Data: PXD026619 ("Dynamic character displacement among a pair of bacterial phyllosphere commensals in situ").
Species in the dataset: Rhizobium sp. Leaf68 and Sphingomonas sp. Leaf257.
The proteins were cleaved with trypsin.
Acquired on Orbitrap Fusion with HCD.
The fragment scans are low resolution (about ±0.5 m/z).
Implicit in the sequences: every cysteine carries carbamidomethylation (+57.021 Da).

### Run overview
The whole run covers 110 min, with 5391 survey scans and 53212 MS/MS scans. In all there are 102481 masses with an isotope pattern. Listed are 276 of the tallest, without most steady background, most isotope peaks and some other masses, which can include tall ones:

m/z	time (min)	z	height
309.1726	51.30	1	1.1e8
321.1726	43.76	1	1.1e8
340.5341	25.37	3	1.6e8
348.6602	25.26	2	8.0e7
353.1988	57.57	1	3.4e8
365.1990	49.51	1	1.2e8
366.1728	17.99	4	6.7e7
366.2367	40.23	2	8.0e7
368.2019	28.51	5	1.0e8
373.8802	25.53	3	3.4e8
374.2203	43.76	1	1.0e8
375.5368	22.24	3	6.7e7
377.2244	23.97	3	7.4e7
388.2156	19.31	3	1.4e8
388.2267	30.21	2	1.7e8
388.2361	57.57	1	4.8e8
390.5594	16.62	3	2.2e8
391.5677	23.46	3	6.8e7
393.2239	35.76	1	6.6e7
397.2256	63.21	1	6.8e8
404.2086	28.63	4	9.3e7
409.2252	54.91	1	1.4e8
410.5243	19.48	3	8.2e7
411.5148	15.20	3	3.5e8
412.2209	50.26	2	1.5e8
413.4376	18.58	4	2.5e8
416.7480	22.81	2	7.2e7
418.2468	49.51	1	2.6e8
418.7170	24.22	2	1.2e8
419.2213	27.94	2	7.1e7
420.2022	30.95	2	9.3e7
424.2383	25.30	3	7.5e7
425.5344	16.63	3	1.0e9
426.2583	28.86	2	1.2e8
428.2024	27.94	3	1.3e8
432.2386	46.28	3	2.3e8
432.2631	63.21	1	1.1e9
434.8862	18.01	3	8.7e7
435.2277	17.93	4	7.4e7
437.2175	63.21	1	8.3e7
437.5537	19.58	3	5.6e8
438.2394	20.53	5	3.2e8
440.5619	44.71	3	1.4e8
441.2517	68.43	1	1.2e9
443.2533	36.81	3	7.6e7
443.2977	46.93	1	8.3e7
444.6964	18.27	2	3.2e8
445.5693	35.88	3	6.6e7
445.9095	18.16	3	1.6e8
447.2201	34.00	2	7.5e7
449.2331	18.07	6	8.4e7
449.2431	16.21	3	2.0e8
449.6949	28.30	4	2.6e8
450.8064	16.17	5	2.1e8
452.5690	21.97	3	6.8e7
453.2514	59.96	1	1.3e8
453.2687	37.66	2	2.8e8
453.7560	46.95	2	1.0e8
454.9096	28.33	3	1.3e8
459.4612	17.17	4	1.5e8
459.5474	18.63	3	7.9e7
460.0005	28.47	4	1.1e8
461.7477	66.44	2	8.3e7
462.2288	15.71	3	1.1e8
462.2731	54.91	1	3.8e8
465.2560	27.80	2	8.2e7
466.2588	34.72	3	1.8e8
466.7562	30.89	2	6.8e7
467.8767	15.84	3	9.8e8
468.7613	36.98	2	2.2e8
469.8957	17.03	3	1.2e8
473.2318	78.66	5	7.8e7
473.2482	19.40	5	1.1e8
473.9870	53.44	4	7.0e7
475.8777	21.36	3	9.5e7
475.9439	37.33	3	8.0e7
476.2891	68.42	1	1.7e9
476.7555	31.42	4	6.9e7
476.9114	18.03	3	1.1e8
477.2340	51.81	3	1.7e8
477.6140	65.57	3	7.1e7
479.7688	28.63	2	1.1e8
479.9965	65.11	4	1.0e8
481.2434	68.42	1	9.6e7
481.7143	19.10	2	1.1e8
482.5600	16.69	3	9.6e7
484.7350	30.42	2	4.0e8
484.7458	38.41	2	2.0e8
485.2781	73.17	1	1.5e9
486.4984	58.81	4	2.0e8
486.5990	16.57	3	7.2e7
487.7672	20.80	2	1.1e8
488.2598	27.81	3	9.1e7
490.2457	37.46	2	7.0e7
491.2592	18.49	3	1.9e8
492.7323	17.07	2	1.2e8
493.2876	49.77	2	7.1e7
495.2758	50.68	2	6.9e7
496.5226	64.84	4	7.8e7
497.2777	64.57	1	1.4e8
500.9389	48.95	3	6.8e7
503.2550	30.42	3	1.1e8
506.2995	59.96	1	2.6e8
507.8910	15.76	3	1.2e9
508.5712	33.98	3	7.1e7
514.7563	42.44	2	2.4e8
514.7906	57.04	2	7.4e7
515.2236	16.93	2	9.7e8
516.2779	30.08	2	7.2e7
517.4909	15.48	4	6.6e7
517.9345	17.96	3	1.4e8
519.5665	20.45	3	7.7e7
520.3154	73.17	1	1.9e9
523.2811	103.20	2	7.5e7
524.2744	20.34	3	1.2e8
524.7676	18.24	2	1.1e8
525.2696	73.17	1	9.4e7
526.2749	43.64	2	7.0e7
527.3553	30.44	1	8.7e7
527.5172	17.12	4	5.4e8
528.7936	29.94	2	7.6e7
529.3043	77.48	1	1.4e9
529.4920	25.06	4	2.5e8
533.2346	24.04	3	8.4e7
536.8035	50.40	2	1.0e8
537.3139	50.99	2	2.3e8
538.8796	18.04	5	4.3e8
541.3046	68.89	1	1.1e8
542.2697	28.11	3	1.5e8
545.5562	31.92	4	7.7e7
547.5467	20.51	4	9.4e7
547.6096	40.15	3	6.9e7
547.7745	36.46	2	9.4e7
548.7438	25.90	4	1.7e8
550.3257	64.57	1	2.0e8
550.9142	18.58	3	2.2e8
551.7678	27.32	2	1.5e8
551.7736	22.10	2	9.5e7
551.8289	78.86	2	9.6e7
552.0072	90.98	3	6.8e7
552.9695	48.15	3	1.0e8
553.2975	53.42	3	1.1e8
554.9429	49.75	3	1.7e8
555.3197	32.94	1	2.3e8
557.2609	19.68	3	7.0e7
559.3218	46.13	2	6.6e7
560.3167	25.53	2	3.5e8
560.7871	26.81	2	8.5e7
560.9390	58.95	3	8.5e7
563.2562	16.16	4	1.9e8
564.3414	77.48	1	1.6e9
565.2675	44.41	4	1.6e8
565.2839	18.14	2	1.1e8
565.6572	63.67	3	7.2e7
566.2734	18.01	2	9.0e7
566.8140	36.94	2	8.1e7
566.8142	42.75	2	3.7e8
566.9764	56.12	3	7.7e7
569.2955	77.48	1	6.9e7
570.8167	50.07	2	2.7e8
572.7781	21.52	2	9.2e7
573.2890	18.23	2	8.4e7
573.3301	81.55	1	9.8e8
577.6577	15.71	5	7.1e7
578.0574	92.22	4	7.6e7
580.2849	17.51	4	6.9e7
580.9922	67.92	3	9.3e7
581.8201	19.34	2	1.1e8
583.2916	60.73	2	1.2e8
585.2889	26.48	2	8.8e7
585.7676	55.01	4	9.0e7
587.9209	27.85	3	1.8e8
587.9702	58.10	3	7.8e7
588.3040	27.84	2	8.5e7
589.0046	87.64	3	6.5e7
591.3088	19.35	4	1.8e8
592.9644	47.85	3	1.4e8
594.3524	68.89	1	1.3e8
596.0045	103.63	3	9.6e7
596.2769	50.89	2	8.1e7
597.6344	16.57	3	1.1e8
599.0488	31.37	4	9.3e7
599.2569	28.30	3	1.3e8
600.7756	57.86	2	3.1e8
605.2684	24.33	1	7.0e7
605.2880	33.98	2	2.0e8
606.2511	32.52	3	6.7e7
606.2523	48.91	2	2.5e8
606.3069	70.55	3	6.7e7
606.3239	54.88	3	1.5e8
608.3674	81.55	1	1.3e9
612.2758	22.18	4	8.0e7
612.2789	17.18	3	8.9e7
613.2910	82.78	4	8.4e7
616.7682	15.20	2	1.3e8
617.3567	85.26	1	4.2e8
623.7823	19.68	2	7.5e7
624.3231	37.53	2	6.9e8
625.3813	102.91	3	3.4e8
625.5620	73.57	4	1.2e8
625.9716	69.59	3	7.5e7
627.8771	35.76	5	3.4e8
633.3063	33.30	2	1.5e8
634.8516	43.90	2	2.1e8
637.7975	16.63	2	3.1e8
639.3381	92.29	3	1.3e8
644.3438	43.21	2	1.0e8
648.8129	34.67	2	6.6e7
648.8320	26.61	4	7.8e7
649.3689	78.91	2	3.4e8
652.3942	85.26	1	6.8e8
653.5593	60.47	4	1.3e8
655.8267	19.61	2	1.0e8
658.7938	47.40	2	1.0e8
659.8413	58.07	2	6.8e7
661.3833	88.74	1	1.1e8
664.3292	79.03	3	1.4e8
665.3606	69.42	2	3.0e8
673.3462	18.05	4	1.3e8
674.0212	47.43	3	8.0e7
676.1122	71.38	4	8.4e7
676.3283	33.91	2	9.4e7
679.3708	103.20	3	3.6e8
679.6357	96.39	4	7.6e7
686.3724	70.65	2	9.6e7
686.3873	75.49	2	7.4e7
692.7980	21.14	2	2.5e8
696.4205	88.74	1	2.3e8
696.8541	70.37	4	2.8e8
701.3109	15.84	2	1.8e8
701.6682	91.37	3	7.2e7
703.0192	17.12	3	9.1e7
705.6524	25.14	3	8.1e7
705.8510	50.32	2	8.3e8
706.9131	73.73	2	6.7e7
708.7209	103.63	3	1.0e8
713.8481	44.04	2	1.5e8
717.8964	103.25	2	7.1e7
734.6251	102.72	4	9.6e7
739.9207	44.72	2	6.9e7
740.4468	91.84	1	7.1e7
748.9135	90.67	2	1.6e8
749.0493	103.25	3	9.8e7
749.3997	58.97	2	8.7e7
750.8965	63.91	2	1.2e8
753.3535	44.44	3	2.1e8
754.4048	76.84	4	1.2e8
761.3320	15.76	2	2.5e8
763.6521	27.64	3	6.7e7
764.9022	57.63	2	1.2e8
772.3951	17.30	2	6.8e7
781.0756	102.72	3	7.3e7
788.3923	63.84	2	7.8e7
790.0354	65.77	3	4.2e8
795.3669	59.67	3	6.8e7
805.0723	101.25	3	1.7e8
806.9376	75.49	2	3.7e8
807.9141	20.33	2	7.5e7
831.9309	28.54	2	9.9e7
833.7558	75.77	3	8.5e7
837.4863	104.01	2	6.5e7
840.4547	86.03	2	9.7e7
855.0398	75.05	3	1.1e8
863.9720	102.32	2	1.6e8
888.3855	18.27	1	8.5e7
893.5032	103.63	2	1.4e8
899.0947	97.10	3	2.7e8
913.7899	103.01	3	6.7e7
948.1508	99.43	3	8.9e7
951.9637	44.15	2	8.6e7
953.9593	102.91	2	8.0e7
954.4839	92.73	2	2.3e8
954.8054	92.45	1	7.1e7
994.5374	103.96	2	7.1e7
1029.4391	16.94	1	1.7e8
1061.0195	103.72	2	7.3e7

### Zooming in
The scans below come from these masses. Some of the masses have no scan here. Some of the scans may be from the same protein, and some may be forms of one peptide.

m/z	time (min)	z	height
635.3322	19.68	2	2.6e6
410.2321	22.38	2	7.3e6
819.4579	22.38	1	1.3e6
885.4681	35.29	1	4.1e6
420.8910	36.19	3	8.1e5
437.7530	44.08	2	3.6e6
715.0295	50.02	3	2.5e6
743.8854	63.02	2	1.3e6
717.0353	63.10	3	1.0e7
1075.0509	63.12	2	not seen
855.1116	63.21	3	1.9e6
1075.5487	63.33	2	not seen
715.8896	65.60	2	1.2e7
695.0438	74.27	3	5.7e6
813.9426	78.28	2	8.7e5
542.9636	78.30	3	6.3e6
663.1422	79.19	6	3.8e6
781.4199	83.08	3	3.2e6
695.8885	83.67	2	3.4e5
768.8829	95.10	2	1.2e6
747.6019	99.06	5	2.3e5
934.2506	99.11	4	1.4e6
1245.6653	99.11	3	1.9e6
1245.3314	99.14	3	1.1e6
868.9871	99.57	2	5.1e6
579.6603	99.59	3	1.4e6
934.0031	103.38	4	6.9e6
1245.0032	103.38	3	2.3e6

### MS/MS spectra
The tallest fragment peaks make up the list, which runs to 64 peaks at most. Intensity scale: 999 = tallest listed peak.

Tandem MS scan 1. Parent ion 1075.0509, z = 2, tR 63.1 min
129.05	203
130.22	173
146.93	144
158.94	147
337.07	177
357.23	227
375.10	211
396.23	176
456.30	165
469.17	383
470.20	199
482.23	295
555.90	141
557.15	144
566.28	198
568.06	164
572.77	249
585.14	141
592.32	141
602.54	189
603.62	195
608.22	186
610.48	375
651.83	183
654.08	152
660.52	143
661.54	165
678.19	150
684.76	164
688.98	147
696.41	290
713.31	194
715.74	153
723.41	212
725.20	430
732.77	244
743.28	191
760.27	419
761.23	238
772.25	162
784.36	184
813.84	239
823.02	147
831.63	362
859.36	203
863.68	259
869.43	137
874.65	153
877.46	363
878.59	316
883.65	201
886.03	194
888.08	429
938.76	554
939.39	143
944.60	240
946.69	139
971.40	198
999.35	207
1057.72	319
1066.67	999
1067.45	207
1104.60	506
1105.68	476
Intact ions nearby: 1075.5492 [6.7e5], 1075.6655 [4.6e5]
Best candidate: SADTLNSAIGDARPGLQTFSK
Certainty: 0.99
Source protein: MCE family protein (HKX05_15955, A0A7Y7URV7, Sphingomonas sanguinis)
Peak annotations: [(129.05, "y1-H2O"), (158.94, "b2"), (375.10, "b4"), (482.23, "y4"), (585.14, "b6-NH3"), (592.32, "y5-H2O"), (610.48, "y11(2+) or y5"), (723.41, "y6"), (743.28, "b8-NH3"), (760.27, "b8"), (761.23, "b8 isotope"), (831.63, "y16(2+)"), (877.46, "y8"), (888.08, "y17(2+)"), (938.76, "y18(2+)"), (1104.60, "y10")]

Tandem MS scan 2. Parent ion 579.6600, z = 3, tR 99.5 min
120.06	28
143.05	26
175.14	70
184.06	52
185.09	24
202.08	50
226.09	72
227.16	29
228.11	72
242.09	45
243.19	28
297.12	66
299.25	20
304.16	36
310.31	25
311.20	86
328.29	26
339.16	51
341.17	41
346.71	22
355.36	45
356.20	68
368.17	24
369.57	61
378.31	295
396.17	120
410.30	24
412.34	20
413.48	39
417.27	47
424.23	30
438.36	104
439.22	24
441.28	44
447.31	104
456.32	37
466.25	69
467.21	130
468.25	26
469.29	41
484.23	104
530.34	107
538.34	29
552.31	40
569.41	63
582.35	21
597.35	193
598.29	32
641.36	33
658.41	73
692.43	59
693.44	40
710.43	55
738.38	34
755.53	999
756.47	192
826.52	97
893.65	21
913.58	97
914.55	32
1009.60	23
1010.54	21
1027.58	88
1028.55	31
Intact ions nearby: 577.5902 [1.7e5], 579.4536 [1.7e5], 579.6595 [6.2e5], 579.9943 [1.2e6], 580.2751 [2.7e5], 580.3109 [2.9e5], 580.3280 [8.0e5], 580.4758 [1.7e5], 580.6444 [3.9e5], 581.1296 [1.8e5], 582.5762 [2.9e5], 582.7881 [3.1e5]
Best candidate: QGGIGAILNSAPQLLER
Certainty: 0.99
Source protein: MCE family protein (HKX05_15955, A0A7Y7URV7, Sphingomonas sanguinis)
Peak annotations: [(175.14, "y1"), (226.09, "b3-NH3"), (304.16, "y2"), (339.16, "b4-NH3"), (356.20, "b4"), (378.31, "y6(2+)"), (396.17, "b5-NH3"), (417.27, "y3"), (447.31, "b10-H2O(2+)"), (466.25, "b6-H2O"), (467.21, "b6-NH3"), (468.25, "b6-NH3 isotope"), (484.23, "b6"), (530.34, "y4"), (597.35, "b7"), (598.29, "b7 isotope"), (641.36, "y5-NH3"), (658.41, "y5"), (692.43, "b8-H2O"), (710.43, "b8"), (755.53, "y6"), (756.47, "y6 isotope"), (826.52, "y7"), (913.58, "y8"), (914.55, "y8 isotope"), (1009.60, "y9-H2O"), (1027.58, "y9"), (1028.55, "y9 isotope")]

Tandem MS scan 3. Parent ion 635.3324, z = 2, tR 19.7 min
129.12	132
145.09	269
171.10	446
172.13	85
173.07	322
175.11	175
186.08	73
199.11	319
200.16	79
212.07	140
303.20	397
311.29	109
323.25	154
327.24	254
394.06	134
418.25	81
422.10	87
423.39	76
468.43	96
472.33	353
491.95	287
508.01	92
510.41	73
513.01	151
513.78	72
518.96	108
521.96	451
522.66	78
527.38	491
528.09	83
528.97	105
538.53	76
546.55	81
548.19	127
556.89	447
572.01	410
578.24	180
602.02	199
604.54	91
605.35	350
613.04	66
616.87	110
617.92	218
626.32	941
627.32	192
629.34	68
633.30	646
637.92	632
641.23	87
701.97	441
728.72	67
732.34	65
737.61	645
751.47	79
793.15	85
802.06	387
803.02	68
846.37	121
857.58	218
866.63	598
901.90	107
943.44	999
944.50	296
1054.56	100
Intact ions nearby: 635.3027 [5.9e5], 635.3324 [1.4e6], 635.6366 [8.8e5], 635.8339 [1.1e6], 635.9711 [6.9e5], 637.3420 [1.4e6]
Best candidate: VVQPNVSQDQR
Certainty: 0.99
Source protein: Apolipoprotein N-acyltransferase (lnt, A0ABX1UK58, Sphingomonas sanguinis)
Peak annotations: [(171.10, "a2"), (175.11, "y1"), (199.11, "b2"), (303.20, "y2"), (327.24, "b3"), (418.25, "y3"), (472.33, "y8(2+)"), (510.41, "a5"), (626.32, "prec-H2O(2+)"), (633.30, "y5"), (732.34, "y6"), (846.37, "y7"), (943.44, "y8"), (944.50, "y8 isotope")]

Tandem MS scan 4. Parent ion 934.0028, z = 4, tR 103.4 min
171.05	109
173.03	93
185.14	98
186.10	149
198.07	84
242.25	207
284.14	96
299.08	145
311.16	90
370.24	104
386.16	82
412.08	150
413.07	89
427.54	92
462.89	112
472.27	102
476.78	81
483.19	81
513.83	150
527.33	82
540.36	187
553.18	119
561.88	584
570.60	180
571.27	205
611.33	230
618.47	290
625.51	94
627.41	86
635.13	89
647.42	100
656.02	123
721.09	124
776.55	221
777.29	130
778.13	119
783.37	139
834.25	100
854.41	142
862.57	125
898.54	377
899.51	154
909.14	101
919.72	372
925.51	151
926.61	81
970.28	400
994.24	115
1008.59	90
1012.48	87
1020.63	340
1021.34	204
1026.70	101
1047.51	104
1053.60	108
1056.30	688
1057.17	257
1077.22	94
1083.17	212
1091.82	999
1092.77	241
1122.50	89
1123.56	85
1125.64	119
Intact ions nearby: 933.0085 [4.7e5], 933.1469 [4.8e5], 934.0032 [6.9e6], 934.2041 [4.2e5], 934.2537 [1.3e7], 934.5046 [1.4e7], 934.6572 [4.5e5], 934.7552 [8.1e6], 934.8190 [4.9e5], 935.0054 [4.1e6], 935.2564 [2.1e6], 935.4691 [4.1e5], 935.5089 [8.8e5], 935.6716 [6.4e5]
Best candidate: VAIQQAGDAAQSIGQLAATTNGILAEDVKPTIANLNR
Certainty: 0.99
Source protein: a variant or close relative of MCE family protein (HKX05_15955, A0A7Y7URV7, Sphingomonas sanguinis)
Peak annotations: [(171.05, "b2"), (284.14, "b3"), (513.83, "y9(2+)"), (540.36, "b5"), (611.33, "b6"), (721.09, "y13(2+)"), (783.37, "b8"), (854.41, "b9"), (862.57, "y16(2+)"), (898.54, "y8"), (899.51, "y8 isotope"), (919.72, "y17(2+)"), (925.51, "b10"), (926.61, "b10 isotope"), (970.28, "y18(2+)"), (1008.59, "y9-H2O"), (1020.63, "y19(2+)"), (1026.70, "y9"), (1053.60, "b11"), (1056.30, "y20(2+)"), (1091.82, "y21(2+)"), (1125.64, "y10")]

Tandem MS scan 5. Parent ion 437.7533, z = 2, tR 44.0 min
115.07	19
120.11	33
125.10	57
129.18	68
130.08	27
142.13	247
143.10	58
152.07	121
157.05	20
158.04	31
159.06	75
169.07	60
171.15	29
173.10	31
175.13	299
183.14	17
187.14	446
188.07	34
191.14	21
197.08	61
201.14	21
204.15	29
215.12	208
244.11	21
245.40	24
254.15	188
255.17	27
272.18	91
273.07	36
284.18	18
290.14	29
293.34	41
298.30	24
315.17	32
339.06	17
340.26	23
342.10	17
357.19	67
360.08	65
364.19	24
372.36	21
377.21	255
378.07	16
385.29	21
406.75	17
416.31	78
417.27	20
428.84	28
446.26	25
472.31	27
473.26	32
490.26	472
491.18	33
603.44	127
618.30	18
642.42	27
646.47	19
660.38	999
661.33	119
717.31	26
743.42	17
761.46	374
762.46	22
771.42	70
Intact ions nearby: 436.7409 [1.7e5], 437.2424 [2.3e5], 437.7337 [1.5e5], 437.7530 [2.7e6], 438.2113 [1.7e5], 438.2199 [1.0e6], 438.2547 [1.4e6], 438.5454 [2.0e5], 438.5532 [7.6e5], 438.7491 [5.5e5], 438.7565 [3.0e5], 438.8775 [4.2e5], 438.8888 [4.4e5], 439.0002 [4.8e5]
Best candidate: LTGLLSDR
Certainty: 0.99
Source protein: MCE family protein (HKX05_15955, A0A7Y7URV7, Sphingomonas sanguinis)
Peak annotations: [(175.13, "y1"), (187.14, "a2"), (197.08, "b2-H2O"), (215.12, "b2"), (244.11, "a3"), (254.15, "b3-H2O"), (272.18, "b3"), (290.14, "y2"), (377.21, "y3"), (378.07, "y3 isotope"), (385.29, "b4"), (472.31, "y4-H2O"), (473.26, "y4-NH3"), (490.26, "y4"), (491.18, "y4 isotope"), (603.44, "y5"), (642.42, "y6-H2O"), (660.38, "y6"), (661.33, "y6 isotope"), (743.42, "y7-H2O"), (761.46, "y7"), (762.46, "y7 isotope")]

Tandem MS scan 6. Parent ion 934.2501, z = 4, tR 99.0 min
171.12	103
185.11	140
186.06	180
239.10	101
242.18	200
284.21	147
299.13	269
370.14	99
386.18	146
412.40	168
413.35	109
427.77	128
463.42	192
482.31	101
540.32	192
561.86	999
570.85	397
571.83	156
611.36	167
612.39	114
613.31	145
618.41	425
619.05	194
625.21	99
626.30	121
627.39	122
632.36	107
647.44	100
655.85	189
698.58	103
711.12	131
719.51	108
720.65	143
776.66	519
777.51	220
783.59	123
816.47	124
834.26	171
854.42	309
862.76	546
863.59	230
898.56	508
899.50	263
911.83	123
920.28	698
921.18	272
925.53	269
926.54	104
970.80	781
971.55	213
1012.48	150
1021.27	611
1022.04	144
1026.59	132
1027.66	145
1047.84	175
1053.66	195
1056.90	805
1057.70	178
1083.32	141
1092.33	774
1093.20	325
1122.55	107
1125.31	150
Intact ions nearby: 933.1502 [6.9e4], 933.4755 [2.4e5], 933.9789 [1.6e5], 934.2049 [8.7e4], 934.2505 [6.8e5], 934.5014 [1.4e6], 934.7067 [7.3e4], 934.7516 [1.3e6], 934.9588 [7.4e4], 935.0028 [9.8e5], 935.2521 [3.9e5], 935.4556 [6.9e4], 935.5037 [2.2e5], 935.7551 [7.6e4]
Against scan 4, the neutral mass is about 0.99 Da heavier. Shared peaks include that scan's b5, b6, b9, b10, b11, y8, y9 and y16(2+).
Best candidate: VAIQQAGDAAQSIGQLAATTN[Deamidated]GILAEDVKPTIANLNR
Certainty: 0.90
Source protein: a variant or close relative of MCE family protein (HKX05_15955, A0A7Y7URV7, Sphingomonas sanguinis)
Peak annotations: [(171.12, "b2"), (284.21, "b3"), (412.40, "b4"), (540.32, "b5"), (570.85, "b12(2+)"), (611.36, "b6"), (776.66, "b16(2+)"), (834.26, "y15(2+)"), (854.42, "b9"), (862.76, "y16(2+)"), (898.56, "y8"), (899.50, "y8 isotope"), (920.28, "y17(2+)"), (925.53, "b10"), (926.54, "b10 isotope"), (970.80, "y18(2+)"), (1021.27, "y19(2+)"), (1026.59, "y9"), (1053.66, "b11"), (1056.90, "y20(2+)"), (1092.33, "y21(2+)"), (1122.55, "b12-H2O")]

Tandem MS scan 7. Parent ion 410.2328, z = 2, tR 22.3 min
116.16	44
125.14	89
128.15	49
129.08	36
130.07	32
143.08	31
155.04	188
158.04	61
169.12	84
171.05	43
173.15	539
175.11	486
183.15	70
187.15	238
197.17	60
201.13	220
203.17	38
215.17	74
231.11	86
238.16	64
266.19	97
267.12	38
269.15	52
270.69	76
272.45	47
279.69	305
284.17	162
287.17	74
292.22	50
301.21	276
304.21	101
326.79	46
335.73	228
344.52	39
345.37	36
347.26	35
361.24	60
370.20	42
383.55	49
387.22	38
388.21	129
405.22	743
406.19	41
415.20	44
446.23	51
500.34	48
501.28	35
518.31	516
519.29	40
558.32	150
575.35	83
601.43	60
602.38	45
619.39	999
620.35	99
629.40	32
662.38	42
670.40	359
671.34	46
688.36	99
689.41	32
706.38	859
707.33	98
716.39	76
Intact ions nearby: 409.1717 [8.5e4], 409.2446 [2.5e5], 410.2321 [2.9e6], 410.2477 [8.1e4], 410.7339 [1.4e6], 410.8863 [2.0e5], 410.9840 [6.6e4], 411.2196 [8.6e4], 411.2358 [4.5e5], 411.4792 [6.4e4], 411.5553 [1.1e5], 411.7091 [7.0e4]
Best candidate: LSTLTER
Certainty: 0.99
Source protein: MCE family protein (HKX05_15955, A0A7Y7URV7, Sphingomonas sanguinis)
Peak annotations: [(173.15, "a2"), (175.11, "y1"), (183.15, "b2-H2O"), (201.13, "b2"), (284.17, "b3-H2O"), (287.17, "y2-NH3"), (301.21, "y5-H2O(2+)"), (304.21, "y2"), (388.21, "y3-NH3"), (405.22, "y3"), (406.19, "y3 isotope"), (415.20, "b4"), (500.34, "y4-H2O"), (518.31, "y4"), (519.29, "y4 isotope"), (601.43, "y5-H2O"), (619.39, "y5"), (620.35, "y5 isotope"), (688.36, "y6-H2O"), (706.38, "y6"), (707.33, "y6 isotope")]

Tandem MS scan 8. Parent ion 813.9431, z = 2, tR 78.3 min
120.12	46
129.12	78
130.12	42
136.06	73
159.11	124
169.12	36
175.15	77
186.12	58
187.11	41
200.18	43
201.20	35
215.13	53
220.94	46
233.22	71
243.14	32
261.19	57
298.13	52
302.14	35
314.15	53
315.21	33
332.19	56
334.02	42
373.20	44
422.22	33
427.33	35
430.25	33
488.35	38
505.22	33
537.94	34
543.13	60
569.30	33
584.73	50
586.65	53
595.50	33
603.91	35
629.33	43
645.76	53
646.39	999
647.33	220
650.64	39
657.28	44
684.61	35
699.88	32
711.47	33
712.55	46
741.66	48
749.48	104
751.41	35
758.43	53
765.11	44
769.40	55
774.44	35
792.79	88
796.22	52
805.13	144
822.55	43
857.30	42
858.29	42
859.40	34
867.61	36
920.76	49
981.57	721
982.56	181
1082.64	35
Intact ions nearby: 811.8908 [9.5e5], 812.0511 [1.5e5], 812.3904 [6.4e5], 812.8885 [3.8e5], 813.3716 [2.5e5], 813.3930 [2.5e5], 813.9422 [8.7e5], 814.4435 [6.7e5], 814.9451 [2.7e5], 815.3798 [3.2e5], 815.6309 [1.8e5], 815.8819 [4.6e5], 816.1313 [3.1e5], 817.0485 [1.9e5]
Best candidate: EIALWRPDPQFVR
Certainty: 0.99
Source protein: MCE family protein (HKX05_15955, A0A7Y7URV7, Sphingomonas sanguinis)
Peak annotations: [(120.12, "imm F"), (159.11, "imm W"), (175.15, "y1"), (215.13, "a2"), (243.14, "b2"), (314.15, "b3"), (427.33, "b4"), (629.33, "y5-NH3"), (646.39, "y5"), (647.33, "y5 isotope"), (749.48, "y12(2+)"), (751.41, "b6-H2O"), (769.40, "b6"), (805.13, "prec-H2O(2+)"), (981.57, "b8"), (982.56, "b8 isotope")]

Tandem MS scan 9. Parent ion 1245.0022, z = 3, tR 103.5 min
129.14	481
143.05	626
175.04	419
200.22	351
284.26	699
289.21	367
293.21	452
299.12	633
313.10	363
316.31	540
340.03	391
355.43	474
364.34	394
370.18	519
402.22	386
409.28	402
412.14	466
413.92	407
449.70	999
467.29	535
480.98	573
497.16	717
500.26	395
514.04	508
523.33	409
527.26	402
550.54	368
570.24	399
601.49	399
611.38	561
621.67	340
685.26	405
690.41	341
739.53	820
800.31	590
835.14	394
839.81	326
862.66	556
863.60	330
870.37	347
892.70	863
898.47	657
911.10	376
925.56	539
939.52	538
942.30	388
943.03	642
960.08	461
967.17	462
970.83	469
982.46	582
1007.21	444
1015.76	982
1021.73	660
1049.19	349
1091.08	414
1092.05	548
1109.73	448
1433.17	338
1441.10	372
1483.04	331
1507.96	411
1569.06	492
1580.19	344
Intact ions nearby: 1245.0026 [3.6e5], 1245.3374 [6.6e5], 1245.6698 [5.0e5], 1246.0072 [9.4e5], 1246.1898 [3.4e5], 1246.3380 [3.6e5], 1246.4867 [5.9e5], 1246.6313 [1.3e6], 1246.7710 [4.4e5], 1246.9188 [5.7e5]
Same neutral mass as scan 4, at another charge and at about the same time. Shared peaks include scan 4's b3, b6, b10, y8 and y21(2+).
Best candidate: VAIQQAGDAAQSIGQLAATTNGILAEDVKPTIANLNR
Certainty: 0.90
Source protein: a variant or close relative of MCE family protein (HKX05_15955, A0A7Y7URV7, Sphingomonas sanguinis)
Peak annotations: [(143.05, "a2"), (175.04, "y1"), (284.26, "b3"), (289.21, "y2"), (402.22, "y3"), (412.14, "b4"), (611.38, "b6"), (898.47, "y8"), (925.56, "b10"), (1092.05, "y21(2+)")]

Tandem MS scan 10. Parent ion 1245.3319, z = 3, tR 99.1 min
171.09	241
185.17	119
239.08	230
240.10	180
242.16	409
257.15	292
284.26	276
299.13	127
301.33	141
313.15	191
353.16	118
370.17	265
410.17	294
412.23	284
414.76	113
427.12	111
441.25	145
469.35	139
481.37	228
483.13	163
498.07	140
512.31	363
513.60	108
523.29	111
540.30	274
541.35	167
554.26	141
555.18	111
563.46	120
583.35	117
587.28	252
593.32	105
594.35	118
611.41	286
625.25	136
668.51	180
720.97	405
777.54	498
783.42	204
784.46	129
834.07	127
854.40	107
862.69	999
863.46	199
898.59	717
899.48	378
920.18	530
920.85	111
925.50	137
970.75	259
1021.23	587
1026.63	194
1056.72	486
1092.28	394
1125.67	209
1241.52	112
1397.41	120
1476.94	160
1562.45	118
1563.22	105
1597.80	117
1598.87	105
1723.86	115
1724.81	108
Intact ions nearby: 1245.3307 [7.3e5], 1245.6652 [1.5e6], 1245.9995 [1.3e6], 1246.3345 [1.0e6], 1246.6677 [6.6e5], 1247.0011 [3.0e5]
The same neutral mass as scan 6, in a different charge state and at about the same time. Shared peaks include that scan's y9, y15(2+), y16(2+), y17(2+), y18(2+), y19(2+), y20(2+) and y21(2+).
Best candidate: VAIQQAGDAAQSIGQLAATTN[Deamidated]GILAEDVKPTIANLNR
Certainty: 0.95
Source protein: a variant or close relative of MCE family protein (HKX05_15955, A0A7Y7URV7, Sphingomonas sanguinis)
Peak annotations: [(171.09, "b2"), (284.26, "b3"), (412.23, "b4"), (512.31, "a5"), (523.29, "b5-NH3"), (540.30, "b5"), (563.46, "y10(2+)"), (583.35, "a6"), (587.28, "y5"), (593.32, "b6-H2O"), (594.35, "b6-NH3"), (611.41, "b6"), (668.51, "b7"), (720.97, "y13(2+)"), (777.54, "y14(2+)"), (783.42, "b8"), (834.07, "y15(2+)"), (854.40, "b9"), (862.69, "y16(2+)"), (898.59, "y8"), (899.48, "y8 isotope"), (920.18, "y17(2+)"), (925.50, "b10"), (970.75, "y18(2+)"), (1021.23, "y19(2+)"), (1026.63, "y9"), (1056.72, "y20(2+)"), (1092.28, "y21(2+)"), (1125.67, "y10"), (1241.52, "y24(2+)"), (1562.45, "y31(2+)"), (1597.80, "y32(2+)"), (1723.86, "y16 or b35(2+)")]

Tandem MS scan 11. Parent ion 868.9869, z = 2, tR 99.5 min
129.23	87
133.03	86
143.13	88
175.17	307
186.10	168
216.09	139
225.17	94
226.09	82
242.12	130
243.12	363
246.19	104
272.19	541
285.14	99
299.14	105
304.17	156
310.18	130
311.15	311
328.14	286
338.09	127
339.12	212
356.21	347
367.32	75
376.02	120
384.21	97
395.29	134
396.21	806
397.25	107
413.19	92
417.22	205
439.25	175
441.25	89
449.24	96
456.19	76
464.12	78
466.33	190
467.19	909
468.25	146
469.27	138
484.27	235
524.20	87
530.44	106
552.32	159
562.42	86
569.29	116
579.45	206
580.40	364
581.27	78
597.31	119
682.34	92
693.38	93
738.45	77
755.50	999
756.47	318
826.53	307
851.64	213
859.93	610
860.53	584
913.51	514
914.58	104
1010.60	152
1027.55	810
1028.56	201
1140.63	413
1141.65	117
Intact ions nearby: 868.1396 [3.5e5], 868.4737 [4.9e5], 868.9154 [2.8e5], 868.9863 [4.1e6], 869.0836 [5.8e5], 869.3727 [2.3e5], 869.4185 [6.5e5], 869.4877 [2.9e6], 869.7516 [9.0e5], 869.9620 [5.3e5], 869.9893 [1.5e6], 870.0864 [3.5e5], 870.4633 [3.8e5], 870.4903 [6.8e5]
Same neutral mass as scan 2, in a different charge state and at about the same time. The peaks in common include that scan's y1, y2, y3, y4, y6, y7, y8 and y9.
Best candidate: QGGIGAILNSAPQLLER
Certainty: 0.99
Source protein: MCE family protein (HKX05_15955, A0A7Y7URV7, Sphingomonas sanguinis)
Peak annotations: [(175.17, "y1"), (186.10, "b2"), (225.17, "b3-H2O"), (243.12, "b3"), (304.17, "y2"), (328.14, "a4"), (339.12, "b4-NH3"), (356.21, "b4"), (395.29, "b5-H2O"), (396.21, "b5-NH3"), (397.25, "b5-NH3 isotope"), (413.19, "b5"), (417.22, "y3"), (456.19, "a6"), (466.33, "b6-H2O"), (467.19, "b6-NH3"), (468.25, "b6-NH3 isotope"), (484.27, "b6"), (530.44, "y4"), (569.29, "a7"), (580.40, "b7-NH3"), (581.27, "b7-NH3 isotope"), (597.31, "b7"), (693.38, "b8-NH3"), (738.45, "y6-NH3"), (755.50, "y6"), (756.47, "y6 isotope"), (826.53, "y7"), (859.93, "prec-H2O(2+)"), (913.51, "y8"), (914.58, "y8 isotope"), (1027.55, "y9"), (1028.56, "y9 isotope"), (1140.63, "y10"), (1141.65, "y10 isotope")]

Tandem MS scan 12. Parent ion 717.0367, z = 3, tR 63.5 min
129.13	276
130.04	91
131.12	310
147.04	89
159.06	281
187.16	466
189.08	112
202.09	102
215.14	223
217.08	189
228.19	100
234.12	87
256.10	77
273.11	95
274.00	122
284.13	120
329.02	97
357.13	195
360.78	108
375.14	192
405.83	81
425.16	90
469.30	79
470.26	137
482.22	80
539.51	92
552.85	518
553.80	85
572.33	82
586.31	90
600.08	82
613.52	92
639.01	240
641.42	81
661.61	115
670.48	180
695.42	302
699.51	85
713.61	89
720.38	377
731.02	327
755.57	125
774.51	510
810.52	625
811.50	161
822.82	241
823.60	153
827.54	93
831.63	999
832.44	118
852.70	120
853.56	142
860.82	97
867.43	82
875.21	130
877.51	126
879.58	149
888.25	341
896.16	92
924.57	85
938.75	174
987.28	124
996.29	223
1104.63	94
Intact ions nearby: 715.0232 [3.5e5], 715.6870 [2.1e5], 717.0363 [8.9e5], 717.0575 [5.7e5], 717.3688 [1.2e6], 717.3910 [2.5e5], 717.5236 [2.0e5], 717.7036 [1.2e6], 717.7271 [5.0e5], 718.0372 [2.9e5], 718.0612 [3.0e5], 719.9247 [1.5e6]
Same neutral mass as scan 1, in a different charge state and at about the same time. Recurring here: that scan's b2, b4, y4, y8, y10, y16(2+), y17(2+) and y18(2+).
Best candidate: SADTLNSAIGDARPGLQTFSK
Certainty: 0.99
Source protein: MCE family protein (HKX05_15955, A0A7Y7URV7, Sphingomonas sanguinis)
Peak annotations: [(129.13, "y1-H2O"), (131.12, "a2"), (147.04, "y1"), (159.06, "b2"), (217.08, "y2-NH3"), (234.12, "y2"), (256.10, "b3-H2O"), (274.00, "b3"), (357.13, "b4-H2O"), (375.14, "b4"), (470.26, "b5-H2O"), (482.22, "y4"), (552.85, "y10(2+)"), (639.01, "y12(2+)"), (695.42, "y13(2+)"), (731.02, "y14(2+)"), (774.51, "y15(2+)"), (831.63, "y16(2+)"), (877.51, "y8"), (888.25, "y17(2+)"), (938.75, "y18(2+)"), (996.29, "y19(2+)"), (1104.63, "y10")]

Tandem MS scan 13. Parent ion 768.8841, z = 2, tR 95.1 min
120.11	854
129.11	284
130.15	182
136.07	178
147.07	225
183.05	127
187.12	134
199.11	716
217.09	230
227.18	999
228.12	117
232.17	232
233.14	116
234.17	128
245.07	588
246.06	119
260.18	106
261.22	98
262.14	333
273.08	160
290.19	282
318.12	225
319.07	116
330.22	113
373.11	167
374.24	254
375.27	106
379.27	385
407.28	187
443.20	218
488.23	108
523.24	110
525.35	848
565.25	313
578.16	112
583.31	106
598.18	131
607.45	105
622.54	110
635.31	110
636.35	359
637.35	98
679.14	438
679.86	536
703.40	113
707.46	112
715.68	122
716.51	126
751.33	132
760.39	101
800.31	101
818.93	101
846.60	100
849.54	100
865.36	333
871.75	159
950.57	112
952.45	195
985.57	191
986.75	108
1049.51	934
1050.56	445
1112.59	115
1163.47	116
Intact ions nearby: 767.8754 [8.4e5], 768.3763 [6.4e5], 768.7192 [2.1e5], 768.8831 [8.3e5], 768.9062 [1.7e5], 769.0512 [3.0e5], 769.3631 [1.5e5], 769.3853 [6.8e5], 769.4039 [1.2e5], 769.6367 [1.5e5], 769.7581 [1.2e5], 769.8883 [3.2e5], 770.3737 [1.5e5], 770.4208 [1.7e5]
Best candidate: LLFNPSNDAWFGR
Certainty: 0.99
Source protein: Apolipoprotein N-acyltransferase (lnt, A0ABX1UK58, Sphingomonas sanguinis)
Peak annotations: [(120.11, "imm F"), (199.11, "a2"), (227.18, "b2"), (232.17, "y2"), (374.24, "b3"), (379.27, "y3"), (488.23, "b4"), (525.35, "y9(2+)"), (565.25, "y4"), (636.35, "y5"), (637.35, "y5 isotope"), (751.33, "y6"), (865.36, "y7"), (952.45, "y8"), (1049.51, "y9"), (1050.56, "y9 isotope"), (1163.47, "y10")]

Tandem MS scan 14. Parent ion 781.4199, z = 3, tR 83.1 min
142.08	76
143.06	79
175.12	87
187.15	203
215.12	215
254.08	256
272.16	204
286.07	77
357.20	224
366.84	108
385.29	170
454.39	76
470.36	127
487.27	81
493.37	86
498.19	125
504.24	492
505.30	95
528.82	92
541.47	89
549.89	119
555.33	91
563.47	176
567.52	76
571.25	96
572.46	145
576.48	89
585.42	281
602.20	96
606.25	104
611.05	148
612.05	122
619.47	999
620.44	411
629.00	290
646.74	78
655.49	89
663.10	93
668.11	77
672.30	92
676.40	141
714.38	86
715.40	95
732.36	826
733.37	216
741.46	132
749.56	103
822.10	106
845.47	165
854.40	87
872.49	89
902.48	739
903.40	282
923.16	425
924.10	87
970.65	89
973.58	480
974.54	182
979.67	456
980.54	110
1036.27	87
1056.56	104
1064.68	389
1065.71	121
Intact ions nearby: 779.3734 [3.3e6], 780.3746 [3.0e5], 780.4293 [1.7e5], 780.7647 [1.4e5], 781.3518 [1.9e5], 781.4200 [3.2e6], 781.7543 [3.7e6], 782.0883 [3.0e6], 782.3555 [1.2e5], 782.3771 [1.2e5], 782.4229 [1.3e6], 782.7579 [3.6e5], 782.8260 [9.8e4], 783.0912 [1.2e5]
Relative to scan 5, this peptide measures about 1467.75 Da heavier. Shared peaks include scan 5's b2, b3, b4 and y1.
Best candidate: LTGLLSDRNQASIAGILDNTNR
Certainty: 0.99
Source protein: MCE family protein (HKX05_15955, A0A7Y7URV7, Sphingomonas sanguinis)
Peak annotations: [(175.12, "y1"), (187.15, "a2"), (215.12, "b2"), (272.16, "b3"), (366.84, "y6(2+)"), (385.29, "b4"), (470.36, "a5"), (487.27, "y4-NH3 or y9(2+)"), (504.24, "y4"), (505.30, "y4 isotope"), (549.89, "b10(2+)"), (567.52, "b6-H2O"), (576.48, "b11-H2O(2+)"), (585.42, "b6"), (619.47, "y5"), (620.44, "y5 isotope"), (629.00, "b12(2+)"), (676.40, "b13-H2O(2+)"), (714.38, "y6-H2O"), (715.40, "y6-NH3"), (732.36, "y6"), (733.37, "y6 isotope"), (749.56, "b15(2+)"), (822.10, "y15(2+)"), (845.47, "y7"), (902.48, "y8"), (903.40, "y8 isotope"), (923.16, "y17(2+)"), (970.65, "b9 or y18-H2O(2+)"), (973.58, "y9"), (974.54, "y9 isotope"), (979.67, "y18(2+)"), (1036.27, "y19(2+)"), (1064.68, "y20(2+)")]

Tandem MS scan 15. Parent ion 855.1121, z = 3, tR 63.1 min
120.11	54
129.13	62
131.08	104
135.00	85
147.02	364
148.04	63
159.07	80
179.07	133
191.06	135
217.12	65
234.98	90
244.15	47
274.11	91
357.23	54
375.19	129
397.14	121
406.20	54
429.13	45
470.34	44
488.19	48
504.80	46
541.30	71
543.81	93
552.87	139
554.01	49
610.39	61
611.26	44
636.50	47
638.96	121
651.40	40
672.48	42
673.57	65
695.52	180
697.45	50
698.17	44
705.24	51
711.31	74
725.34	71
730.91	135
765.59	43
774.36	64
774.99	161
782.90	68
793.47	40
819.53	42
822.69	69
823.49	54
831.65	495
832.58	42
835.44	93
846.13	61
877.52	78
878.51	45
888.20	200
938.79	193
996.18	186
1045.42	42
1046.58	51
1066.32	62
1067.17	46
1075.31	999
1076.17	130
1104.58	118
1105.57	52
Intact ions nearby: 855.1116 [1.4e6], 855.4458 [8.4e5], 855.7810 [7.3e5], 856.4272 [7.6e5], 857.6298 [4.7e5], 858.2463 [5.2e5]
Against scan 12, this peptide measures about 414.23 Da heavier. Shared peaks include scan 12's y10, y12(2+), y13(2+), y15(2+), y16(2+), y17(2+), y18(2+) and y19(2+).
Best candidate: SAQKSADTLNSAIGDARPGLQTFSK
Certainty: 0.99
Source protein: MCE family protein (HKX05_15955, A0A7Y7URV7, Sphingomonas sanguinis)
Peak annotations: [(120.11, "imm F"), (129.13, "y1-H2O"), (131.08, "a2"), (147.02, "y1"), (159.07, "b2"), (191.06, "y3(2+)"), (217.12, "y2-NH3"), (397.14, "b4-H2O"), (638.96, "y12(2+)"), (695.52, "y13(2+)"), (774.36, "y15(2+)"), (831.65, "y16(2+)"), (877.52, "y8"), (878.51, "y8 isotope"), (888.20, "y17(2+)"), (938.79, "y18(2+)"), (996.18, "y19(2+)"), (1075.31, "y21(2+)"), (1104.58, "y10"), (1105.57, "y10 isotope")]

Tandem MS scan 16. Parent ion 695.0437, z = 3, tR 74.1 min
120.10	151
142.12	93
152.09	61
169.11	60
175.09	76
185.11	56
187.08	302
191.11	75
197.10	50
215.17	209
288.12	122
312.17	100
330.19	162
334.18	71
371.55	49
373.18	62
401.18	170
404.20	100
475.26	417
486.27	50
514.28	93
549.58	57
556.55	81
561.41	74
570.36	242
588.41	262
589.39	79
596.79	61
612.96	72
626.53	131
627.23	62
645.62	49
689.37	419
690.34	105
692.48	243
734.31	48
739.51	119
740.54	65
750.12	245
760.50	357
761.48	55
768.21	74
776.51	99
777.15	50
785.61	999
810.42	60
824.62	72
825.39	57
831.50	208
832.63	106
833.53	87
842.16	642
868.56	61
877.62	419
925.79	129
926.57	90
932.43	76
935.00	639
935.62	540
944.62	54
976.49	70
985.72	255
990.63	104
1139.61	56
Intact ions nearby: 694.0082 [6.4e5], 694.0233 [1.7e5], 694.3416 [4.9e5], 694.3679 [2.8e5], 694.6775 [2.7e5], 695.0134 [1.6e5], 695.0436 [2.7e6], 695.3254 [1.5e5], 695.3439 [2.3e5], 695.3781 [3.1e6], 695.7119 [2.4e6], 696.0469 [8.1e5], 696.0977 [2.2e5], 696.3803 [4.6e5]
Best candidate: LTDALADRGPEIAATLAQTR
Certainty: 0.99
Source protein: MCE family protein (HKX05_15955, A0A7Y7URV7, Sphingomonas sanguinis)
Peak annotations: [(175.09, "y1"), (187.08, "a2"), (197.10, "b2-H2O"), (215.17, "b2"), (312.17, "b3-H2O"), (330.19, "b3"), (373.18, "a4"), (401.18, "b4"), (404.20, "y3"), (475.26, "y4"), (486.27, "a5"), (514.28, "b5"), (570.36, "b11(2+) or y5-H2O"), (588.41, "y5"), (589.39, "y5 isotope"), (689.37, "y6"), (690.34, "y6 isotope"), (692.48, "y13(2+)"), (739.51, "b15-H2O(2+)"), (750.12, "y14(2+)"), (760.50, "y7"), (761.48, "y7 isotope"), (776.51, "y15-H2O(2+)"), (785.61, "y15(2+)"), (831.50, "y8"), (832.63, "y8 isotope"), (842.16, "y16(2+)"), (868.56, "y17-H2O(2+)"), (877.62, "y17(2+)"), (935.00, "y18(2+)"), (944.62, "y9"), (985.72, "y19(2+)"), (1139.61, "b11")]

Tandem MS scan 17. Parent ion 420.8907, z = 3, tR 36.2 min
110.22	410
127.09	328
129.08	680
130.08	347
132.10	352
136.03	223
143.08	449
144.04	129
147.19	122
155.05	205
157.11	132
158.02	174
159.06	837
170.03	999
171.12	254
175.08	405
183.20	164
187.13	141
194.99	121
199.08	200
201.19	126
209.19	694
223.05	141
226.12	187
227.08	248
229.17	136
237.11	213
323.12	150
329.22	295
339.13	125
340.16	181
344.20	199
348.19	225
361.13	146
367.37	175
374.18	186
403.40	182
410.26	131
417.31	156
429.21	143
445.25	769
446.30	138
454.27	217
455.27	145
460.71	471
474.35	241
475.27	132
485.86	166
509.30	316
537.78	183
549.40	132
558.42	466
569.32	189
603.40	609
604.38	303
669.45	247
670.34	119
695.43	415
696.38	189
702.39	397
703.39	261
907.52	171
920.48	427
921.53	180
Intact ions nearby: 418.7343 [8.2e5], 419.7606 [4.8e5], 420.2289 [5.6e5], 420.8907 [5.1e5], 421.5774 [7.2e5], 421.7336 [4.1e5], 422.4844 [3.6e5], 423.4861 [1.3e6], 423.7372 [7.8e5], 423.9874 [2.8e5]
Best candidate: WGPPQHLAQAR
Certainty: 0.95
Source protein: Apolipoprotein N-acyltransferase (lnt, A0ABX1UK58, Sphingomonas sanguinis)
Peak annotations: [(110.22, "imm H"), (157.11, "y1-H2O"), (159.06, "imm W"), (175.08, "y1"), (226.12, "b2-H2O"), (229.17, "y2-NH3"), (323.12, "b3-H2O"), (348.19, "y6(2+)"), (374.18, "y3"), (410.26, "a4"), (445.25, "y4"), (446.30, "y4 isotope"), (460.71, "y8(2+)"), (509.30, "y9(2+)"), (537.78, "y10(2+)"), (558.42, "y5"), (695.43, "y6"), (696.38, "y6 isotope"), (920.48, "y8"), (921.53, "y8 isotope")]

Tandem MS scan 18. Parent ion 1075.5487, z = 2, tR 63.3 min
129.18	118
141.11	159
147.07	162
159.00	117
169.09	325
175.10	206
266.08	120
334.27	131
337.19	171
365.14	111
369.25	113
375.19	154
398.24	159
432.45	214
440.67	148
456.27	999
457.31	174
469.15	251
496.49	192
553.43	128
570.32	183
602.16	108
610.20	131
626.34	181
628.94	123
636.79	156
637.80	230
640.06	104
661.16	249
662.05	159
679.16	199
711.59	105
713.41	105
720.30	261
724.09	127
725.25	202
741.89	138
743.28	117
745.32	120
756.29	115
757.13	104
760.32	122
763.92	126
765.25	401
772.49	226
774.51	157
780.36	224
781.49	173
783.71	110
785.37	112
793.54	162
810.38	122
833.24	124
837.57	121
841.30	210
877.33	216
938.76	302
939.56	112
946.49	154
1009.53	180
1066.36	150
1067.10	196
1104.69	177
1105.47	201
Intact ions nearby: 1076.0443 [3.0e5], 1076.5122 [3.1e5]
Best candidate: SADTLNSAIGDARPGLQTFSK selected as M+1
Certainty: 0.99
Source protein: MCE family protein (HKX05_15955, A0A7Y7URV7, Sphingomonas sanguinis)
Peak annotations: [(141.11, "b2-H2O"), (147.07, "y1"), (159.00, "b2"), (375.19, "b4"), (602.16, "b6"), (610.20, "y5"), (743.28, "b8-NH3"), (760.32, "b8"), (774.51, "y15(2+)"), (780.36, "y7"), (877.33, "y8"), (938.76, "y18(2+)"), (1104.69, "y10")]

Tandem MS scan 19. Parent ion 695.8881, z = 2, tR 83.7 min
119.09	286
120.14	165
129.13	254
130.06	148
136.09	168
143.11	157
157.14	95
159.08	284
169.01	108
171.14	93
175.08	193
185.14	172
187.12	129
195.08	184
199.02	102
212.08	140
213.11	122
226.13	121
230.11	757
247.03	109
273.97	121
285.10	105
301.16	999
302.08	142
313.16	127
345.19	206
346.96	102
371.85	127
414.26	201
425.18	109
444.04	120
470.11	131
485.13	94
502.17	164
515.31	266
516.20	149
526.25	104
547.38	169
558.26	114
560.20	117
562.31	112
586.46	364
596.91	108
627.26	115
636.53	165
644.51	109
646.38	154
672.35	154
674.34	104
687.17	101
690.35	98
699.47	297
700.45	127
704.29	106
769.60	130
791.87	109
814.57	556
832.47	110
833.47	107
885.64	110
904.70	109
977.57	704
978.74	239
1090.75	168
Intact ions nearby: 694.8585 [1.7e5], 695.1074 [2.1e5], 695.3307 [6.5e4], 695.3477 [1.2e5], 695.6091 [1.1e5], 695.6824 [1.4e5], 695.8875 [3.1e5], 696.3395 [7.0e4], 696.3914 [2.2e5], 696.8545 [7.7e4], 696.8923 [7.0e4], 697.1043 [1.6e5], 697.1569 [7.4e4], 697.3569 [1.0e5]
Best candidate: TQALYDLAGIAVR
Certainty: 0.99
Source protein: Glycosyltransferase RgtA/B/C/D-like domain-containing protein (NS319_02835, A0A147I578, Sphingomonas sanguinis)
Peak annotations: [(136.09, "imm Y"), (157.14, "y1-H2O"), (175.08, "y1"), (212.08, "b2-H2O"), (230.11, "b2"), (301.16, "b3"), (345.19, "y3"), (414.26, "b4"), (515.31, "y5"), (560.20, "b5-NH3"), (586.46, "y6"), (674.34, "b6-H2O"), (687.17, "prec-H2O(2+)"), (699.47, "y7"), (700.45, "y7 isotope"), (814.57, "y8"), (977.57, "y9"), (978.74, "y9 isotope"), (1090.75, "y10")]

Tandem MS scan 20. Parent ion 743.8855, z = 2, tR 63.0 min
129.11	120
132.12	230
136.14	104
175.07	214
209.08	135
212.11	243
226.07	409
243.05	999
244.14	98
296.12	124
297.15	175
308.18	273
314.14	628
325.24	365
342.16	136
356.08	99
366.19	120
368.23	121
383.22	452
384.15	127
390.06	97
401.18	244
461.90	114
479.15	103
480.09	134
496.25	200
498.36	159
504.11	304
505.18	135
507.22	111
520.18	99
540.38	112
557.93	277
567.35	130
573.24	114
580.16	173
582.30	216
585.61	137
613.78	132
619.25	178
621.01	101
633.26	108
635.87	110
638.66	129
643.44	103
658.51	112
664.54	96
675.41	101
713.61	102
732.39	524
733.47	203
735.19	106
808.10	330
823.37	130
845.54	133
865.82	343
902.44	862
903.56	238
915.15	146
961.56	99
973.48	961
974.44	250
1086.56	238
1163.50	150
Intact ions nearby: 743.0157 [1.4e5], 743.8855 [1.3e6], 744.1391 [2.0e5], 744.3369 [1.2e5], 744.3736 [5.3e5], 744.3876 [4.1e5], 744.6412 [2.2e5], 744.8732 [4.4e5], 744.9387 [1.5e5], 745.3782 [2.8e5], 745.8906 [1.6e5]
Against scan 14, the neutral mass is about 855.48 Da lighter. Recurring here: scan 14's y1, y4, y5, y6, y7, y8 and y9.
Best candidate: NQASIAGILDNTNR
Certainty: 0.99
Source protein: MCE family protein (HKX05_15955, A0A7Y7URV7, Sphingomonas sanguinis)
Peak annotations: [(175.07, "y1"), (226.07, "b2-NH3"), (243.05, "b2"), (296.12, "b3-H2O"), (297.15, "b3-NH3"), (314.14, "b3"), (383.22, "b4-H2O"), (390.06, "y3"), (401.18, "b4"), (496.25, "b5-H2O"), (504.11, "y4"), (505.18, "y4 isotope"), (567.35, "b6-H2O"), (619.25, "y5"), (732.39, "y6"), (733.47, "y6 isotope"), (845.54, "y7"), (902.44, "y8"), (903.56, "y8 isotope"), (973.48, "y9"), (974.44, "y9 isotope"), (1086.56, "y10")]

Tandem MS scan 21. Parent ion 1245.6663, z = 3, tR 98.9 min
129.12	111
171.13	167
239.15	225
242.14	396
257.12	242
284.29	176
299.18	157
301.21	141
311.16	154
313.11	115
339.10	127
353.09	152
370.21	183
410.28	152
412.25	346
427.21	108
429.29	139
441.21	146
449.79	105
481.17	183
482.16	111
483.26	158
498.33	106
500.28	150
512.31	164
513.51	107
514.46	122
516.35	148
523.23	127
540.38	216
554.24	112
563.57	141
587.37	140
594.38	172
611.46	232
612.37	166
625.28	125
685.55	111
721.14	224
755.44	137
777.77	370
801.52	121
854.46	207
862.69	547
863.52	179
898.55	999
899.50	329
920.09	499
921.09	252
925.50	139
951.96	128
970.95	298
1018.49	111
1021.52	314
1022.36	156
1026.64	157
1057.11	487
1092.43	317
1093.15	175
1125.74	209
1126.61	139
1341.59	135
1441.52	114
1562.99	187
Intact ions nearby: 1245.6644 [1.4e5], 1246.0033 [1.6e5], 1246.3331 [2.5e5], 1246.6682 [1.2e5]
Best candidate: VAIQQAGDAAQSIGQLAATTN[Deamidated]GILAEDVKPTIANLNR selected as M+1
Certainty: 0.90
Source protein: a variant or close relative of MCE family protein (HKX05_15955, A0A7Y7URV7, Sphingomonas sanguinis)
Peak annotations: [(171.13, "b2"), (284.29, "b3"), (412.25, "b4"), (449.79, "y8(2+)"), (498.33, "y4-H2O"), (516.35, "y4"), (540.38, "b5"), (563.57, "y10(2+)"), (587.37, "y5"), (594.38, "b6-NH3"), (611.46, "b6"), (685.55, "y12(2+)"), (721.14, "y13(2+)"), (755.44, "a8"), (777.77, "y14(2+)"), (801.52, "y7"), (854.46, "b9"), (862.69, "y16(2+)"), (898.55, "y8"), (899.50, "y8 isotope"), (920.09, "y17(2+)"), (925.50, "b10"), (970.95, "y18(2+)"), (1021.52, "y19(2+)"), (1026.64, "y9"), (1092.43, "y21(2+)"), (1125.74, "y10"), (1126.61, "y10 isotope"), (1341.59, "y26(2+)")]

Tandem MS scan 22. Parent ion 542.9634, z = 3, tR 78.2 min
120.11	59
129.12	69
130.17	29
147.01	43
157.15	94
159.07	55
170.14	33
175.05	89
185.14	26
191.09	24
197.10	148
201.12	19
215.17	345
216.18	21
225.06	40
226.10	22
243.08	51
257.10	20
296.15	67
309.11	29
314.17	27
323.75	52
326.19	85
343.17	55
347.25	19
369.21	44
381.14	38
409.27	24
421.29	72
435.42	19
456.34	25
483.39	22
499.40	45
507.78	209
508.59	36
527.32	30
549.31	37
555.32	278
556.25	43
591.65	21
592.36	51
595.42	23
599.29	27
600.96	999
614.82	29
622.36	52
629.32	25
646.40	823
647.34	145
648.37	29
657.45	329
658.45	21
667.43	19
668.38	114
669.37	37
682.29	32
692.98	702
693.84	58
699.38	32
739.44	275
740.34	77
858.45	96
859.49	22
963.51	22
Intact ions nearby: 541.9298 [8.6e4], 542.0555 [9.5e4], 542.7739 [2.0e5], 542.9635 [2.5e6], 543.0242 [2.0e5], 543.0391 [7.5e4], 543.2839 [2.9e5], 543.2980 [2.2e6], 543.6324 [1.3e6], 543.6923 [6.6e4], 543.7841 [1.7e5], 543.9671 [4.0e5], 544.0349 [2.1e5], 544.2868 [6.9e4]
The same neutral mass as scan 8, in a different charge state and at about the same time. The peaks in common include scan 8's b2, b3, y1 and y5.
Best candidate: EIALWRPDPQFVR
Certainty: 0.99
Source protein: MCE family protein (HKX05_15955, A0A7Y7URV7, Sphingomonas sanguinis)
Peak annotations: [(120.11, "imm F"), (157.15, "y1-H2O"), (159.07, "imm W"), (175.05, "y1"), (215.17, "a2"), (243.08, "b2"), (296.15, "b3-H2O"), (314.17, "b3"), (409.27, "b4-H2O"), (421.29, "y3"), (507.78, "y8(2+)"), (549.31, "y4"), (600.96, "y9(2+)"), (629.32, "y5-NH3"), (646.40, "y5"), (647.34, "y5 isotope"), (657.45, "y10(2+)"), (668.38, "b11-H2O(2+)"), (692.98, "y11(2+)"), (858.45, "y7"), (859.49, "y7 isotope")]

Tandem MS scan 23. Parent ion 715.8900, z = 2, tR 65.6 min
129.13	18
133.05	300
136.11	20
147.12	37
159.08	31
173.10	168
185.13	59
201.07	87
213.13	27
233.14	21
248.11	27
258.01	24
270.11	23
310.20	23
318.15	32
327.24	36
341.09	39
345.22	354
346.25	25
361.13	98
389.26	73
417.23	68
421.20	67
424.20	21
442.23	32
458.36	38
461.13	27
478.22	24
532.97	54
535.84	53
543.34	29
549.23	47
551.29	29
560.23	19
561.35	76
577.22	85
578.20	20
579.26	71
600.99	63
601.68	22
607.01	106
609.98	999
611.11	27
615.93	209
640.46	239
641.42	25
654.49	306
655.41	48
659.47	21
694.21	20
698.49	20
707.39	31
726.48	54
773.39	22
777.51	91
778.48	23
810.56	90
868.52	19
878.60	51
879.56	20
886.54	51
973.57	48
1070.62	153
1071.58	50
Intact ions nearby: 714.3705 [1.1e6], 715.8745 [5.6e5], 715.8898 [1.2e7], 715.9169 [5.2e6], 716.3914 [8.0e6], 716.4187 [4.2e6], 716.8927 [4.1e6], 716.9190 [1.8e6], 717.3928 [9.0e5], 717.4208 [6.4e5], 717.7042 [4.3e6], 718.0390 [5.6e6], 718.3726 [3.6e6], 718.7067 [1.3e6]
Best candidate: TVCPYGVPVIPTK
Certainty: 0.99
Source protein: MCE family protein (HKX05_15955, A0A7Y7URV7, Sphingomonas sanguinis)
Peak annotations: [(129.13, "y1-H2O"), (136.11, "imm Y"), (147.12, "y1"), (173.10, "a2"), (201.07, "b2"), (248.11, "y2"), (327.24, "y3-H2O"), (345.22, "y3"), (361.13, "b3"), (535.84, "y10(2+)"), (607.01, "y11-H2O(2+)"), (615.93, "y11(2+)"), (654.49, "y6"), (655.41, "y6 isotope"), (777.51, "b7"), (778.48, "b7 isotope"), (810.56, "y8"), (1070.62, "y10"), (1071.58, "y10 isotope")]

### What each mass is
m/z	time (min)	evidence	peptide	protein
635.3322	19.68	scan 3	VVQPNVSQDQR	lnt
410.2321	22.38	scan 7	LSTLTER	MCE family protein (A0A7Y7URV7)
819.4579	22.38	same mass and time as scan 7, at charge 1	LSTLTER	MCE family protein (A0A7Y7URV7)
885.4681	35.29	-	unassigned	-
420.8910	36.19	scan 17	WGPPQHLAQAR	lnt
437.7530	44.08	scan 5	LTGLLSDR	MCE family protein (A0A7Y7URV7)
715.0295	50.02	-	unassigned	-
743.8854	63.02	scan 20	NQASIAGILDNTNR	MCE family protein (A0A7Y7URV7)
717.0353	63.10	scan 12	SADTLNSAIGDARPGLQTFSK	MCE family protein (A0A7Y7URV7)
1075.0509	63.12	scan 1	SADTLNSAIGDARPGLQTFSK	MCE family protein (A0A7Y7URV7)
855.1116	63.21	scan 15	SAQKSADTLNSAIGDARPGLQTFSK	MCE family protein (A0A7Y7URV7)
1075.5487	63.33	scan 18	SADTLNSAIGDARPGLQTFSK selected as M+1	MCE family protein (A0A7Y7URV7)
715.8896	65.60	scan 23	TVCPYGVPVIPTK	MCE family protein (A0A7Y7URV7)
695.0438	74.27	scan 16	LTDALADRGPEIAATLAQTR	MCE family protein (A0A7Y7URV7)
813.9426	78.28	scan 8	EIALWRPDPQFVR	MCE family protein (A0A7Y7URV7)
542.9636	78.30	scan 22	EIALWRPDPQFVR	MCE family protein (A0A7Y7URV7)
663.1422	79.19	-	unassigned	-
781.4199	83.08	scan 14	LTGLLSDRNQASIAGILDNTNR	MCE family protein (A0A7Y7URV7)
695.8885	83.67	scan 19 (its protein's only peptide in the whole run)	TQALYDLAGIAVR	Glycosyltransferase RgtA/B/C/D-like domain-containing protein (A0A147I578) (rests on one peptide)
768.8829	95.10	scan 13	LLFNPSNDAWFGR	lnt
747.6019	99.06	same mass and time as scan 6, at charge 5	VAIQQAGDAAQSIGQLAATTN[Deamidated]GILAEDVKPTIANLNR	a variant or close relative of MCE family protein (A0A7Y7URV7)
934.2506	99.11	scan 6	VAIQQAGDAAQSIGQLAATTN[Deamidated]GILAEDVKPTIANLNR	a variant or close relative of MCE family protein (A0A7Y7URV7)
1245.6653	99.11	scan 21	VAIQQAGDAAQSIGQLAATTN[Deamidated]GILAEDVKPTIANLNR selected as M+1	a variant or close relative of MCE family protein (A0A7Y7URV7)
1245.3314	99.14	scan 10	VAIQQAGDAAQSIGQLAATTN[Deamidated]GILAEDVKPTIANLNR	a variant or close relative of MCE family protein (A0A7Y7URV7)
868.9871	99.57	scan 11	QGGIGAILNSAPQLLER	MCE family protein (A0A7Y7URV7)
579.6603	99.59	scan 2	QGGIGAILNSAPQLLER	MCE family protein (A0A7Y7URV7)
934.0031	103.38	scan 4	VAIQQAGDAAQSIGQLAATTNGILAEDVKPTIANLNR	a variant or close relative of MCE family protein (A0A7Y7URV7)
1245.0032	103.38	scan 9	VAIQQAGDAAQSIGQLAATTNGILAEDVKPTIANLNR	a variant or close relative of MCE family protein (A0A7Y7URV7)

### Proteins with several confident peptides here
- Scans 1, 2, 4, 5, 6, 7, 8, 9, 10, 11, 12, 14, 15, 16, 18, 20, 21, 22 and 23: 11 peptides of MCE family protein (HKX05_15955, A0A7Y7URV7, Sphingomonas sanguinis) or of its close relatives.
- Scans 3, 13 and 17: 3 peptides of Apolipoprotein N-acyltransferase (lnt, A0ABX1UK58, Sphingomonas sanguinis). These scans cover residues 223-233 and 413-436 of its 516 residues.